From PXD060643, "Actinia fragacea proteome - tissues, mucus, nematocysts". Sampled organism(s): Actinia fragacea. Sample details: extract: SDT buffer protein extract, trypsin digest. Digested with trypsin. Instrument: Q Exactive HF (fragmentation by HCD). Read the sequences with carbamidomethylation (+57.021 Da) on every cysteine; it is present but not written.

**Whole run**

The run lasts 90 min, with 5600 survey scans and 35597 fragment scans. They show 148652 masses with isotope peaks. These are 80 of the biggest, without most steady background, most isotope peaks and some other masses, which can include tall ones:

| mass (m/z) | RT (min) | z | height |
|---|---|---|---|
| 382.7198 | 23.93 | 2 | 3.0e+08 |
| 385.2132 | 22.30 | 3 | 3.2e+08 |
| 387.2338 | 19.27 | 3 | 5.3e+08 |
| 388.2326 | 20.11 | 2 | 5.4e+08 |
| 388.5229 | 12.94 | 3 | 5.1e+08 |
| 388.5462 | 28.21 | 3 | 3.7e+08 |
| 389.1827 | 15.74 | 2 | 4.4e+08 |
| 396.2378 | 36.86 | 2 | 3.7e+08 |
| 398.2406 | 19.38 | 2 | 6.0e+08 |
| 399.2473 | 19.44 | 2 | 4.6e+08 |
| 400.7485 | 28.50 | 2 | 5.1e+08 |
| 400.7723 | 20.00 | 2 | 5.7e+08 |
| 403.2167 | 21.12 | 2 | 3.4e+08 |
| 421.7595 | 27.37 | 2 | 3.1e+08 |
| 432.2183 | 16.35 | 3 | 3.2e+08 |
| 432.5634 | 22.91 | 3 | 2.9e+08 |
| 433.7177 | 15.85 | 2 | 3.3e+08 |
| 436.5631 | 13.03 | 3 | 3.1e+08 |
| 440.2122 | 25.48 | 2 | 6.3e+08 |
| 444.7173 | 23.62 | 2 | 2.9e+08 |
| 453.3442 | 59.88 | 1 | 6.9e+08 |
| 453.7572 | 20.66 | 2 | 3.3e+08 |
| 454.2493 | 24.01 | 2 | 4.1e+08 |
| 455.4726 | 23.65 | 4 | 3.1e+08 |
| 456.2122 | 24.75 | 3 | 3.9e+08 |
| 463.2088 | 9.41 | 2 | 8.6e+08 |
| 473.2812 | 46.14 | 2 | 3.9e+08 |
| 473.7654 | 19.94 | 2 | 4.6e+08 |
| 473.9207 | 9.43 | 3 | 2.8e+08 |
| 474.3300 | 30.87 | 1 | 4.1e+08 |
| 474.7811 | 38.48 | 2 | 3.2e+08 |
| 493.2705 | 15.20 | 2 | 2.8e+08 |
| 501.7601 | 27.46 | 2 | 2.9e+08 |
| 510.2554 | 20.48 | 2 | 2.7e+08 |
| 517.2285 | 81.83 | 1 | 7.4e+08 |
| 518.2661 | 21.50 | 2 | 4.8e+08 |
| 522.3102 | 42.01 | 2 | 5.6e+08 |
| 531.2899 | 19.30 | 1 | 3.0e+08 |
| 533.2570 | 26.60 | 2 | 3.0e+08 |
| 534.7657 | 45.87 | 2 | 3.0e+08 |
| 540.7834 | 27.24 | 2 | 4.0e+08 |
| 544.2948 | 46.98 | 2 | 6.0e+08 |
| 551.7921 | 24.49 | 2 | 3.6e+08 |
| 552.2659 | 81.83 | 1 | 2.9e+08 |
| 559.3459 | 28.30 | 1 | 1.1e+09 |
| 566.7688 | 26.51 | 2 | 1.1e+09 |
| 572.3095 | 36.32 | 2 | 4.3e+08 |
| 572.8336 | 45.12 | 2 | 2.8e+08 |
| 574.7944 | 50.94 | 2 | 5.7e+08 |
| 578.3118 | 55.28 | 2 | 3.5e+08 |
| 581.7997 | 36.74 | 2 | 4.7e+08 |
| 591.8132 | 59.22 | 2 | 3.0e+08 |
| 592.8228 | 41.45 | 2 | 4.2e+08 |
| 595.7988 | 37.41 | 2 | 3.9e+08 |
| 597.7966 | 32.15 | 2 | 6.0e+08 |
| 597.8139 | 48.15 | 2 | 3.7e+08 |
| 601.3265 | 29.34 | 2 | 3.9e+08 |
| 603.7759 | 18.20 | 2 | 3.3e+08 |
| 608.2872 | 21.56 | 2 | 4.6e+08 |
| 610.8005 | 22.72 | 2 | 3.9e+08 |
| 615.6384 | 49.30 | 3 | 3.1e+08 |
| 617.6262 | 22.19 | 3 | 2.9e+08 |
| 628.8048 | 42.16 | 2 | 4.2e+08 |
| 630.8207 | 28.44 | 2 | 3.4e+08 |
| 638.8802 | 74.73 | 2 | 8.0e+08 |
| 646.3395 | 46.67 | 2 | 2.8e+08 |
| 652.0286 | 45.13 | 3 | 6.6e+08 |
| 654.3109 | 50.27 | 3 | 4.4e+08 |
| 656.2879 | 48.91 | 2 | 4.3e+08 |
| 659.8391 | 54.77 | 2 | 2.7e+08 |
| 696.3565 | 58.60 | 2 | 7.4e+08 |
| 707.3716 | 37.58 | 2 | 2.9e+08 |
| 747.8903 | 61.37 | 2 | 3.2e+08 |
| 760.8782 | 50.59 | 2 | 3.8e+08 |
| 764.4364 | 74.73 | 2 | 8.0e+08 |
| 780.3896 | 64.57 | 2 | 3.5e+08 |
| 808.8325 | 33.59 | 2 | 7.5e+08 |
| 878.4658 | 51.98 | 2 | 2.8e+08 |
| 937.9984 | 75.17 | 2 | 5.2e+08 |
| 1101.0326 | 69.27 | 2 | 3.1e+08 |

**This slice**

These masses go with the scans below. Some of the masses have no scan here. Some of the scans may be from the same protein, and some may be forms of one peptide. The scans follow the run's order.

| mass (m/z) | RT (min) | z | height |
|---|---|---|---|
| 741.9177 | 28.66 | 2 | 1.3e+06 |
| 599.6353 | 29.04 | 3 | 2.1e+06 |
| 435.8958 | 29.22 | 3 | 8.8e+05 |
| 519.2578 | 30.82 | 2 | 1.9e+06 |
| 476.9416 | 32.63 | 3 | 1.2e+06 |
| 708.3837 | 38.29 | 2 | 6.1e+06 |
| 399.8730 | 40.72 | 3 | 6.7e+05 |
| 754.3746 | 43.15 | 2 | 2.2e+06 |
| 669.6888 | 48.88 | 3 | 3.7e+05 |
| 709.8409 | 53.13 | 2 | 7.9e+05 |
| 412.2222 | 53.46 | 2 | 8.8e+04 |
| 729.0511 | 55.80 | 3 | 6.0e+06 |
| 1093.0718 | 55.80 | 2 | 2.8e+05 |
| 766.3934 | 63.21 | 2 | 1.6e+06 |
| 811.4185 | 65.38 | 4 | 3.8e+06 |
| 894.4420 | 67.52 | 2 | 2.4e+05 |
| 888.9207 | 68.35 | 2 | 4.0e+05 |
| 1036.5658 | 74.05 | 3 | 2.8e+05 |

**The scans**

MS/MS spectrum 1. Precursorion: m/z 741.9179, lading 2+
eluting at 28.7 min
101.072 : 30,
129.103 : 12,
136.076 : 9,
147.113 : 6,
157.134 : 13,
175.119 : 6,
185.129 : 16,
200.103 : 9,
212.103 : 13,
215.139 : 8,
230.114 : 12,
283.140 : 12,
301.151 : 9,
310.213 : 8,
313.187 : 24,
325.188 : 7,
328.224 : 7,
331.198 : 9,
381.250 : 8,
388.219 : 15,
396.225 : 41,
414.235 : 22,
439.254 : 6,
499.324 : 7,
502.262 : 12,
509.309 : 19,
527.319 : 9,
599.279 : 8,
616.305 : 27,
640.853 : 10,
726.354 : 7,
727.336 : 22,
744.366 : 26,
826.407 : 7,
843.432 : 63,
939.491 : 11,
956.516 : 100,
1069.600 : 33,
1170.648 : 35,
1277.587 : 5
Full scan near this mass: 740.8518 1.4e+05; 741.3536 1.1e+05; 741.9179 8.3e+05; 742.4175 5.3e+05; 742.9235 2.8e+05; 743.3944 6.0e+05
What each peak is:
y1+	147.113
y3+	331.198
y4+	388.219
y5+	502.262
y6+	616.305
y7+	744.366
y8+	843.432
y9+	956.516
y10+	1069.600
y11+	1170.648
b2+	185.129
b3+	313.187
b4+	414.235
b5+	527.319
y1-H2O+	129.103
y6-NH3+	599.279
y7-H2O+	726.354
y7-NH3+	727.336
y8-NH3+	826.407
y9-NH3+	939.491
y12-H2O++	640.853
b4-H2O+	396.225
b5-H2O+	509.309
a2+	157.134
a5+	499.324
AQ internal	200.103
QT-H2O internal	212.103
TI internal	215.139
QT internal	230.114
AQT-H2O internal	283.140
AQT internal	301.151
TII-H2O internal	310.213
TII internal	328.224
immonium Q	101.072
ID: IAQTIIVQNNGPSK (confidence 0.99)

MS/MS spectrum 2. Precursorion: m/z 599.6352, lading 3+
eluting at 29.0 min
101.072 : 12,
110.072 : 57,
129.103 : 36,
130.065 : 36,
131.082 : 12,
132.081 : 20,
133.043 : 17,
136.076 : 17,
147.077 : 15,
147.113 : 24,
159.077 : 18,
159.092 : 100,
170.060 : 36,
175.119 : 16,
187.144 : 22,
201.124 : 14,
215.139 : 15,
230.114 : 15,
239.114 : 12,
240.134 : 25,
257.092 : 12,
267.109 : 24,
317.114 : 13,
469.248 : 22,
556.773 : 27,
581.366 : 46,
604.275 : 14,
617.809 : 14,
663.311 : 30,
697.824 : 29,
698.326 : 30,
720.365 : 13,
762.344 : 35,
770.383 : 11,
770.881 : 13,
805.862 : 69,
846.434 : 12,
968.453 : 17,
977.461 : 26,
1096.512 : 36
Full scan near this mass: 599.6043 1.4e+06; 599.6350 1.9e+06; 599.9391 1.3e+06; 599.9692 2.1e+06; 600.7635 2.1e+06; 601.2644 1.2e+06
What each peak is: none
ID: none found

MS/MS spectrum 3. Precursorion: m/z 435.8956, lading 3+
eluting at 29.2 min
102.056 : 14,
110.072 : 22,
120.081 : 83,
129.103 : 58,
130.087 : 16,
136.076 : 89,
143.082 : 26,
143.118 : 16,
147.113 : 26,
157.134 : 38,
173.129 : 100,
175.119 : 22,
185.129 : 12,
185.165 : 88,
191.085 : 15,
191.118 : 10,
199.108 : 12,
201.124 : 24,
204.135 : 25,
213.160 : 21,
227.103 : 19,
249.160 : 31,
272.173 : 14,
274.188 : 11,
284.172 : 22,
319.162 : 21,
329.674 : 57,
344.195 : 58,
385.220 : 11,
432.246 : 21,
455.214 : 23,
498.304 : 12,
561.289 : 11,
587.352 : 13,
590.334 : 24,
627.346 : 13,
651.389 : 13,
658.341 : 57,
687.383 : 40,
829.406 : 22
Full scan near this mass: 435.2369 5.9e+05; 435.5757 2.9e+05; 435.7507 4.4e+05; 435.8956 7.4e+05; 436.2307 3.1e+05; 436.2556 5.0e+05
What each peak is:
y1+	147.113
y2+	284.172
y4+	498.304
y7+	829.406
b2+	201.124
y1-H2O+	129.103
y1-NH3+	130.087
a2+	173.129
immonium H	110.072
immonium Y	136.076
ID: SILYDDTTIHK (confidence 0.98)

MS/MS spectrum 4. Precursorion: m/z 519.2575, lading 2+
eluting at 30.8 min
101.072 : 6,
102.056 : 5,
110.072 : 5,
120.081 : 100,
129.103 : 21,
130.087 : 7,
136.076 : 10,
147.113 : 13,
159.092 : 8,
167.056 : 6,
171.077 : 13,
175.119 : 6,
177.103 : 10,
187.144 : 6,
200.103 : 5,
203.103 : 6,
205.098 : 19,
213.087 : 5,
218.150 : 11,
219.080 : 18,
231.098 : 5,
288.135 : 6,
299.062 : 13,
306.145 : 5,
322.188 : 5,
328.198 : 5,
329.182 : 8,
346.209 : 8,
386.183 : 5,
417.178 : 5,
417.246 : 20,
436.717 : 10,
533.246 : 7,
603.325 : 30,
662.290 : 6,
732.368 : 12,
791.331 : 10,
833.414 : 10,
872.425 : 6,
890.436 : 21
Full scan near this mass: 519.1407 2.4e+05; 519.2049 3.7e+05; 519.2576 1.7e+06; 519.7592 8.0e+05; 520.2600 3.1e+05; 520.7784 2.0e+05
What each peak is:
y1+	147.113
y2+	218.150
y3+	346.209
y4+	417.246
y5+	603.325
y6+	732.368
y7+	833.414
y8+	890.436
b2+	205.098
b3+	306.145
y1-H2O+	129.103
y1-NH3+	130.087
y3-H2O+	328.198
y3-NH3+	329.182
y8-H2O+	872.425
y8-H2O++	436.717
b3-H2O+	288.135
b4-H2O+	417.178
a2+	177.103
AQ internal	200.103
TE-CO internal	203.103
TE-H2O internal	213.087
TE internal	231.098
WAQ internal	386.183
immonium Q	101.072
immonium E	102.056
immonium F	120.081
immonium W	159.092
ID: FGTEWAQAK (confidence 0.99)

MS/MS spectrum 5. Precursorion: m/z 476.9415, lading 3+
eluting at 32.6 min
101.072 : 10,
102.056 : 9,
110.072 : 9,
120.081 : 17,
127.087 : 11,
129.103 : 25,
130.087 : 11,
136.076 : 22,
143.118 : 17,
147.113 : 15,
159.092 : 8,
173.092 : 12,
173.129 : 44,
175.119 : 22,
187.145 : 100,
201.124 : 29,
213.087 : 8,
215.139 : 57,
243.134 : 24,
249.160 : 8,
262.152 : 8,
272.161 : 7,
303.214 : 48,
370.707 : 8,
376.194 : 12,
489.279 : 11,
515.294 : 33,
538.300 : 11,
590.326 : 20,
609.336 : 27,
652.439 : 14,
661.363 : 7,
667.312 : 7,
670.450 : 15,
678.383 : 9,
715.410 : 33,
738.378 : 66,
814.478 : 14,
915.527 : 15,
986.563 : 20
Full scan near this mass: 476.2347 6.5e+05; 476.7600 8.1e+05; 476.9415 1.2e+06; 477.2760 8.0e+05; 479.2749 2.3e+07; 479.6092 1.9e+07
What each peak is:
y1+	175.119
y2+	303.214
y4+	515.294
y6+	715.410
y7+	814.478
y8+	915.527
y9+	986.563
b2+	243.134
a2+	215.139
TVA internal	272.161
immonium E	102.056
ID: IETVATVSIPDKR (confidence 0.99)

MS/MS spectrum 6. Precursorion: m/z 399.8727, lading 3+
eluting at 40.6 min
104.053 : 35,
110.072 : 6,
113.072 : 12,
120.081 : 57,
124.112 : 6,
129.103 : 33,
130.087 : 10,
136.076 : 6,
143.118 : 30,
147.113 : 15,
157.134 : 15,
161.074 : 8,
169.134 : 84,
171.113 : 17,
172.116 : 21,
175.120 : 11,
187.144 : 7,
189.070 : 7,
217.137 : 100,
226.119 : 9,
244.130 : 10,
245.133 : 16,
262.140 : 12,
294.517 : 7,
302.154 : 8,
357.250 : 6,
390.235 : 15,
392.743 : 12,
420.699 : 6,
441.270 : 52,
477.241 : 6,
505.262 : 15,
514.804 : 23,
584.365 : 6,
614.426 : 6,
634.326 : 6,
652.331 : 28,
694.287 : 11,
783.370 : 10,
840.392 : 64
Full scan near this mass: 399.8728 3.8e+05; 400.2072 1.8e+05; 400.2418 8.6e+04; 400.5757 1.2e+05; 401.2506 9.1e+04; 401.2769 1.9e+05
What each peak is:
y1+	147.113
y2+	262.140
y3+	390.235
y4+	505.262
y5+	652.331
y6+	783.370
y7+	840.392
y7++	420.699
y8++	477.241
b2+	245.133
y1-H2O+	129.103
y1-NH3+	130.087
y2-H2O+	244.130
y5-H2O+	634.326
a2+	217.137
IG-CO internal	143.118
GM-CO internal	161.074
IG internal	171.113
GM internal	189.070
MIG internal	302.154
immonium M	104.053
immonium F	120.081
ID: LMIGMFDKDK (confidence 0.99)

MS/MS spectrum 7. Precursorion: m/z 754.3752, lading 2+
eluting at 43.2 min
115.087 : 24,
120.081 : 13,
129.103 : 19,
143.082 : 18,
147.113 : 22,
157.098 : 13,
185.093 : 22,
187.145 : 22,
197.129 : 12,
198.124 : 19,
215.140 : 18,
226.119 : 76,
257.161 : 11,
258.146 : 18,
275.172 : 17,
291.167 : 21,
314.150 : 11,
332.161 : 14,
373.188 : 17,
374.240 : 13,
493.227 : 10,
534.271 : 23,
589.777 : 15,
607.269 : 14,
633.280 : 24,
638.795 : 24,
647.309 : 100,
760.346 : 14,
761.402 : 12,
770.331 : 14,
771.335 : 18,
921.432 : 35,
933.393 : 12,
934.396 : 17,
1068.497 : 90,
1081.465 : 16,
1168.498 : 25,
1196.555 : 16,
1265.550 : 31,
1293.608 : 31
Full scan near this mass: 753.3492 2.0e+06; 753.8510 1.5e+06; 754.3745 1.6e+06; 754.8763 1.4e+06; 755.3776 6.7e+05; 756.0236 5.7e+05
What each peak is:
y1+	147.113
y2+	275.172
y3+	374.240
y4+	534.271
y6+	761.402
y7+	921.432
y8+	1068.497
y9+	1196.555
y10+	1293.608
y10++	647.309
b2+	215.140
y1-H2O+	129.103
y2-H2O+	257.161
y2-NH3+	258.146
y10-NH3++	638.795
b2-H2O+	197.129
a2+	187.145
PQ-CO internal	198.124
PQ internal	226.119
PQF internal	373.188
PQFCNL internal	760.346
immonium F	120.081
ID: LTPQFCNLCVQK (confidence 0.99)

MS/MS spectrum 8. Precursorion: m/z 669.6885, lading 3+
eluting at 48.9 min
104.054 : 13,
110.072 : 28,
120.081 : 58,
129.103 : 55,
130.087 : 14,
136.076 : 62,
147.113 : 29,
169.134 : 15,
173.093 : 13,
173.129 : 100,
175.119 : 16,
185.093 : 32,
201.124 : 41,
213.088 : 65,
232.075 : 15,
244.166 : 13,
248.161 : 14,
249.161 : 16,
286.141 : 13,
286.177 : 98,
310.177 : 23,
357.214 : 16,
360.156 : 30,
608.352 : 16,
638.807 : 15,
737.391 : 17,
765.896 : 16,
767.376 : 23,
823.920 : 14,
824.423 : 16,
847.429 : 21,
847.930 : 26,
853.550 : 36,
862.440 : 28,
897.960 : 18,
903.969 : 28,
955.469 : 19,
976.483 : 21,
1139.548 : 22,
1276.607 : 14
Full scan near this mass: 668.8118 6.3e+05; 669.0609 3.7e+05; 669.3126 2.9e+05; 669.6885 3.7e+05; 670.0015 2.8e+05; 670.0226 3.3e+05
What each peak is:
y1+	147.113
y2+	248.161
y13++	765.896
y14++	847.429
y15++	903.969
b2+	201.124
y1-H2O+	129.103
y1-NH3+	130.087
a2+	173.129
KVE internal	357.214
immonium M	104.054
immonium H	110.072
immonium Y	136.076
y14++ isotope	847.930
ID: SILYDDTTIHKVEMITK (confidence 0.90)

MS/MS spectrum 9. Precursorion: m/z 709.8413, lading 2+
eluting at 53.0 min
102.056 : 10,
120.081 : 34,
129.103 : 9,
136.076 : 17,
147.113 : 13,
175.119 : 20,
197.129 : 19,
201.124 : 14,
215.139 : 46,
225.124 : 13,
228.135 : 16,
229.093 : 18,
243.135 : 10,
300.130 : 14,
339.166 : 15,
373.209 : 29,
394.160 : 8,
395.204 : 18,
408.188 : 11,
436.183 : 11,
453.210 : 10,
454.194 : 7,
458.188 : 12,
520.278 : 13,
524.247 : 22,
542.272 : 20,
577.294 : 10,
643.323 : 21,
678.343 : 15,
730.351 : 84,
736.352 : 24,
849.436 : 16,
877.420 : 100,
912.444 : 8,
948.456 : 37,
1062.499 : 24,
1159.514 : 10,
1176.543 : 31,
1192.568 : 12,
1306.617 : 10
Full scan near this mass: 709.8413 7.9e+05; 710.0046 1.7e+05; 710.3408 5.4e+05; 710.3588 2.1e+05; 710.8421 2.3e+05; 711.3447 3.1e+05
What each peak is:
y1+	175.119
y3+	395.204
y4+	542.272
y5+	643.323
y6+	730.351
y8+	948.456
y9+	1062.499
y10+	1176.543
b2+	243.135
y10-NH3+	1159.514
b2-H2O+	225.124
b3-H2O+	339.166
b4-H2O+	453.210
b4-NH3+	454.194
b5-H2O+	524.247
a1+	102.056
a2+	215.139
NN internal	229.093
NNA internal	300.130
immonium F	120.081
immonium Y	136.076
ID: ELNNAFSTFGYR (confidence 0.99)
Looks chimeric with: INDDLISEFPEK [z=2] - y1+ 147.113, b2+ 228.135, y3+ 373.209, b4+ 458.188, y4+ 520.278, y6+ 736.352, y7+ 849.436, y10+ 1192.568, y11+ 1306.617

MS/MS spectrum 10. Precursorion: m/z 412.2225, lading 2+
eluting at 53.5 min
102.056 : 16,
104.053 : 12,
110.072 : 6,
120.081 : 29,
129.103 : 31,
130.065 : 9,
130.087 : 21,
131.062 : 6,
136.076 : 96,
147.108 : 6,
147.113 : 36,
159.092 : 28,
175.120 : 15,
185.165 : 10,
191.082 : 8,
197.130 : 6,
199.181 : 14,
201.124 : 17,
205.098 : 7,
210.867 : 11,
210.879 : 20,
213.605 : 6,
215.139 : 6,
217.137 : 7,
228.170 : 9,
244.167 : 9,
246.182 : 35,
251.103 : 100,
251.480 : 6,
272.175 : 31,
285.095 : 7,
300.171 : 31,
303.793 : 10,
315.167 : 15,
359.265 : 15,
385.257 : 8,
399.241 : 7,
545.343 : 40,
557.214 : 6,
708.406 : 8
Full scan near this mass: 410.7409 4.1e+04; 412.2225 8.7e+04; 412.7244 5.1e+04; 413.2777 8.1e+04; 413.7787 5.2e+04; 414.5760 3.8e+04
What each peak is: none
ID: no peptide assigned

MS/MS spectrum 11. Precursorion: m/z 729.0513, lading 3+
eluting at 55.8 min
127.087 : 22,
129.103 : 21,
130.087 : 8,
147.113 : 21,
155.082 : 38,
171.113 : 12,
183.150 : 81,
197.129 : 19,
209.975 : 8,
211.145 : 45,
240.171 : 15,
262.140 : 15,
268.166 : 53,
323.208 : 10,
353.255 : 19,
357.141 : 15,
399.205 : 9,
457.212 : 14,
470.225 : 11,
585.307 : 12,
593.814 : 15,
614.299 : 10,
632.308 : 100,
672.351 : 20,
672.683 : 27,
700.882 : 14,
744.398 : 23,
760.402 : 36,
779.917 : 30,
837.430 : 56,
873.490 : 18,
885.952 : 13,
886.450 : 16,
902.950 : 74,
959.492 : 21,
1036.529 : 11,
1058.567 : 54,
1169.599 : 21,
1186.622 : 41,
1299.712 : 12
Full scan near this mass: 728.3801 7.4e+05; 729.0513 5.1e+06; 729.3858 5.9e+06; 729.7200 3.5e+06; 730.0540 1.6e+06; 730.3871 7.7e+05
What each peak is:
y1+	147.113
y2+	262.140
y5+	632.308
y6+	760.402
y7+	873.490
y9+	1058.567
y10+	1186.622
y10++	593.814
y11+	1299.712
y12++	700.882
y13++	744.398
y14++	779.917
y15++	837.430
y16++	902.950
y17++	959.492
y18+++	672.351
y19++	1036.529
b2+	171.113
b3+	268.166
y1-H2O+	129.103
y1-NH3+	130.087
y5-H2O+	614.299
y10-NH3+	1169.599
y10-NH3++	585.307
a3+	240.171
GP-CO internal	127.087
GP internal	155.082
PL-CO internal	183.150
PL internal	211.145
GPLM internal	399.205
PLMD internal	457.212
y18+++ isotope	672.683
ID: IGPLMDASTIQGQIKPCLDK (confidence 0.99)

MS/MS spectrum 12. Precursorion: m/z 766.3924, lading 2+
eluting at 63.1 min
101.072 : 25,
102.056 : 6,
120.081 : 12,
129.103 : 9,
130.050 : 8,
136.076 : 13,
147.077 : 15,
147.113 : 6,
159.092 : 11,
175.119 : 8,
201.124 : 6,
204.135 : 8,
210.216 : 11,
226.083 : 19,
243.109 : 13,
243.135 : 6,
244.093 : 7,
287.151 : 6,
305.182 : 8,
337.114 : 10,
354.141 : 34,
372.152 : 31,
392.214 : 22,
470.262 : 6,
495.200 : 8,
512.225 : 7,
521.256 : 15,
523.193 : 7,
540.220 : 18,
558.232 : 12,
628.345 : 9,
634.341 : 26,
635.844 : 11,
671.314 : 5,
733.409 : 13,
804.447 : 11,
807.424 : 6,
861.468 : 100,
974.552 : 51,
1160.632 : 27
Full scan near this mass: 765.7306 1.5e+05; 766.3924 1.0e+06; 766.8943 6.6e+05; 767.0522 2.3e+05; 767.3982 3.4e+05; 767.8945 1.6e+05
What each peak is:
y1+	147.113
y2+	204.135
y3+	305.182
y4+	392.214
y5+	521.256
y6+	634.341
y7+	733.409
y8+	804.447
y9+	861.468
y10+	974.552
y11+	1160.632
b2+	244.093
b3+	372.152
b4+	558.232
b5+	671.314
y1-H2O+	129.103
y12-H2O++	635.844
b2-H2O+	226.083
b3-H2O+	354.141
b4-H2O+	540.220
a1+	102.056
NQ internal	243.109
LE internal	243.135
immonium Q	101.072
immonium W	159.092
ID: Q(+0.98)NQWLGAVLESTGK (confidence 0.95)

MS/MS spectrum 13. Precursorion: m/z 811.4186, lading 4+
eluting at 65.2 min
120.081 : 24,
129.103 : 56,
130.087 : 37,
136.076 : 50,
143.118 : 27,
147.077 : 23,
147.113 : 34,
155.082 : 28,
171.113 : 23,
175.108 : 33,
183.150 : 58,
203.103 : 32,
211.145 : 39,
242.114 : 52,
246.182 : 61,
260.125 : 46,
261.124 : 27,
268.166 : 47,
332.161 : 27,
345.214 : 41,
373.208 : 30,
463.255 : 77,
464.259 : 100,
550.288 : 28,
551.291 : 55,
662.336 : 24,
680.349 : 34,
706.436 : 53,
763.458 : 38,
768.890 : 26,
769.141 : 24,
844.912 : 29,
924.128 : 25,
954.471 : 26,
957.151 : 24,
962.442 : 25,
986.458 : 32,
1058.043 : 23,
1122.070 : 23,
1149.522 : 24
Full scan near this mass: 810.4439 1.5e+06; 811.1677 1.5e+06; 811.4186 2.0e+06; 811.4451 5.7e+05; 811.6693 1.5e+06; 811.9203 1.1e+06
What each peak is:
y1+	147.113
y2+	246.182
y6+	662.336
y9+	962.442
y15++	844.912
y19++	1058.043
y20++	1122.070
y26+++	954.471
b2+	171.113
b3+	268.166
y1-H2O+	129.103
y1-NH3+	130.087
b7-H2O+	680.349
a2+	143.118
AST-H2O internal	242.114
AST internal	260.125
ASTI internal	373.208
ID: IGPLMDASTIQGQIKPCLDKLNADSDVDVK at M+1 (confidence 0.90)

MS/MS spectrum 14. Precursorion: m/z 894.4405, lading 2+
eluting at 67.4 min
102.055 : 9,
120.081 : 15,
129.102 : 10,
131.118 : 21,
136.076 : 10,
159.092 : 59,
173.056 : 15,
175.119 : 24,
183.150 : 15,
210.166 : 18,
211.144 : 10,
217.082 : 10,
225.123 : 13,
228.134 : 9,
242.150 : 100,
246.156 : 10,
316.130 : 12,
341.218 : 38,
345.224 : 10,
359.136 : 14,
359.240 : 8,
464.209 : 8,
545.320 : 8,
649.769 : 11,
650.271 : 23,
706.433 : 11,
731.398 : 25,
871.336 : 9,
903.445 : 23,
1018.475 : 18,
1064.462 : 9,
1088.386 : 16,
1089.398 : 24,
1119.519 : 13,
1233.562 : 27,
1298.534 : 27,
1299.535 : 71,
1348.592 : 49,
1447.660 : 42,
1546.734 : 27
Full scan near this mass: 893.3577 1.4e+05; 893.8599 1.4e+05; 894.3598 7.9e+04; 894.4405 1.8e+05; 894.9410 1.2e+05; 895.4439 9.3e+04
What each peak is:
y1+	175.119
y2+	246.156
y3+	359.240
y4+	545.320
y5+	731.398
y7+	903.445
y8+	1018.475
y9+	1119.519
y10+	1233.562
y11+	1348.592
y12+	1447.660
y13+	1546.734
b2+	242.150
b3+	341.218
b2-NH3+	225.123
DG internal	173.056
TD internal	217.082
QV internal	228.134
GDW internal	359.136
immonium W	159.092
ID: LQVVDNTDGDWWLAR (confidence 0.99)

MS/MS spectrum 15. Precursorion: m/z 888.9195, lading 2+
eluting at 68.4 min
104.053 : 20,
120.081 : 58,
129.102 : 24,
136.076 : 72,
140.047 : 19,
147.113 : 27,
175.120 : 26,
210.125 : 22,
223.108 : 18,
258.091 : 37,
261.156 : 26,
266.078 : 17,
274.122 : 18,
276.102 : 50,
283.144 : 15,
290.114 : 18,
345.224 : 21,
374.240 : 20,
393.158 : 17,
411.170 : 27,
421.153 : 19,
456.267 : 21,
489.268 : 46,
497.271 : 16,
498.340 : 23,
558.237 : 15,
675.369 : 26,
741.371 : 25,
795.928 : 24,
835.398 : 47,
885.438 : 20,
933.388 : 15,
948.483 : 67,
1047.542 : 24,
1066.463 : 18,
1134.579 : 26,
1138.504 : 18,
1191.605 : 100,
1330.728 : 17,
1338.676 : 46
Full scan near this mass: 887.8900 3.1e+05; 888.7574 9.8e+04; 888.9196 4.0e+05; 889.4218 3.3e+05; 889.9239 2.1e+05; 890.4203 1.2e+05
What each peak is:
y1+	147.113
y2+	261.156
y3+	374.240
y4+	489.268
y6+	675.369
y7+	835.398
y8+	948.483
y9+	1047.542
y10+	1134.579
y11+	1191.605
y12+	1338.676
b3+	276.102
y1-H2O+	129.102
b3-H2O+	258.091
b4-H2O+	421.153
LC internal	274.122
immonium M	104.053
immonium F	120.081
immonium Y	136.076
ID: MGSYFGSVLCSVDLNK (confidence 0.99)

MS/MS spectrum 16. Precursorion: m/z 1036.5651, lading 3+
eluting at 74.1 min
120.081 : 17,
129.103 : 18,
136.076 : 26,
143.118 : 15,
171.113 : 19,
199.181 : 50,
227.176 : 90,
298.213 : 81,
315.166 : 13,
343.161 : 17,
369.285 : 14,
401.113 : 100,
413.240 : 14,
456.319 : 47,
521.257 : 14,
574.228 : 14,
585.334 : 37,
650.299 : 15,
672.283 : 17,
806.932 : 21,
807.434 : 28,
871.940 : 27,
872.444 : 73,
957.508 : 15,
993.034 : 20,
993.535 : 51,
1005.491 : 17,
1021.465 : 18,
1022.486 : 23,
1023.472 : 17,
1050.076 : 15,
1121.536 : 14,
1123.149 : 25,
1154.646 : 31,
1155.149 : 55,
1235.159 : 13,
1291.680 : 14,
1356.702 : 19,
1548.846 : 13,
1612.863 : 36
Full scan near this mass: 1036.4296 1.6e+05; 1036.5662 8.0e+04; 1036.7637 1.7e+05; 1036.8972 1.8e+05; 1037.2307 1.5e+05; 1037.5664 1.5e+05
What each peak is:
y4+	456.319
y14+	1612.863
y14++	806.932
y17++	957.508
y18++	993.034
y21++	1154.646
y23++	1291.680
b2+	227.176
b3+	298.213
y1-H2O+	129.103
a2+	199.181
VEN internal	343.161
LAVE internal	413.240
y14++ isotope	807.434
y21++ isotope	1155.149
ID: ILAVENCPLIASTLPNEDKEALLM(+15.99)PIVK (confidence 0.90)

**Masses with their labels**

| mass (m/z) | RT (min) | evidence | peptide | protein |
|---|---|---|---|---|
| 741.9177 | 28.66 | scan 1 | IAQTIIVQNNGPSK | Integrin alpha-9-like isoform X1 (A0A6P8J1S0) |
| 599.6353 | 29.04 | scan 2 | unassigned | - |
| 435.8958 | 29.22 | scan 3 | SILYDDTTIHK | Proteasome subunit alpha type (A0A6P8I685) |
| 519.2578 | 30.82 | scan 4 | FGTEWAQAK | Serine/threonine-protein phosphatase 2A 65 kDa regulatory subunit A alpha isoform-like (A0A6P8IC47) |
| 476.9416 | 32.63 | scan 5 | IETVATVSIPDKR | Integrin alpha-9-like isoform X1 (A0A6P8J1S0) |
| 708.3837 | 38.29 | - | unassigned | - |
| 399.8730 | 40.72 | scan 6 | LMIGMFDKDK | Peflin (A0A6P8I7V8) |
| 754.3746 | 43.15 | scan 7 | LTPQFCNLCVQK | Peflin (A0A6P8I7V8) |
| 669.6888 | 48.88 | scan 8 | SILYDDTTIHKVEMITK | Proteasome subunit alpha type (A0A6P8I685) |
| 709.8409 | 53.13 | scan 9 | ELNNAFSTFGYR | Peflin (A0A6P8I7V8) |
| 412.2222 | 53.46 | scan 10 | unassigned | - |
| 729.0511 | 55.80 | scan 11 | IGPLMDASTIQGQIKPCLDK | Serine/threonine-protein phosphatase 2A 65 kDa regulatory subunit A alpha isoform-like (A0A6P8IC47) |
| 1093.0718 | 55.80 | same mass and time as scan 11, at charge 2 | IGPLMDASTIQGQIKPCLDK | Serine/threonine-protein phosphatase 2A 65 kDa regulatory subunit A alpha isoform-like (A0A6P8IC47) |
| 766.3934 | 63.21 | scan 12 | Q(+0.98)NQWLGAVLESTGK | Integrin alpha-9-like isoform X1 (A0A6P8J1S0) |
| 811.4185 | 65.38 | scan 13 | IGPLMDASTIQGQIKPCLDKLNADSDVDVK at M+1 | Serine/threonine-protein phosphatase 2A 65 kDa regulatory subunit A alpha isoform-like (A0A6P8IC47) |
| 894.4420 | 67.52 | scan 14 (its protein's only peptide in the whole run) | LQVVDNTDGDWWLAR | Tyrosine-protein kinase (A0A6P8HPA2) (rests on one peptide) |
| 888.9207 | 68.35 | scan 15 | MGSYFGSVLCSVDLNK | Integrin alpha-9-like isoform X1 (A0A6P8J1S0) |
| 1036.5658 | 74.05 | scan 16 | ILAVENCPLIASTLPNEDKEALLM(+15.99)PIVK | Serine/threonine-protein phosphatase 2A 65 kDa regulatory subunit A alpha isoform-like (A0A6P8IC47) |

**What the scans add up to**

- Scans 1, 5, 12 and 15: 4 peptides of Integrin alpha-9-like isoform X1 (LOC116307695, A0A6P8J1S0, Actinia tenebrosa). These scans cover residues 126-139, 311-326, 808-821 and 937-949 of its 1033 residues.
- Scans 3 and 8: 2 peptides of Proteasome subunit alpha type (LOC116299572, A0A6P8I685, Actinia tenebrosa). These scans cover residues 53-69 of its 234 residues.
- Scans 4, 11, 13 and 16: 4 peptides of Serine/threonine-protein phosphatase 2A 65 kDa regulatory subunit A alpha isoform-like (LOC116298252, A0A6P8IC47, Actinia tenebrosa). These scans cover residues 222-249, 473-481 and 547-576 of its 586 residues.
- Scans 6, 7 and 9: 3 peptides of Peflin (LOC116298906, A0A6P8I7V8, Actinia tenebrosa). These scans cover residues 104-113 and 151-174 of its 232 residues.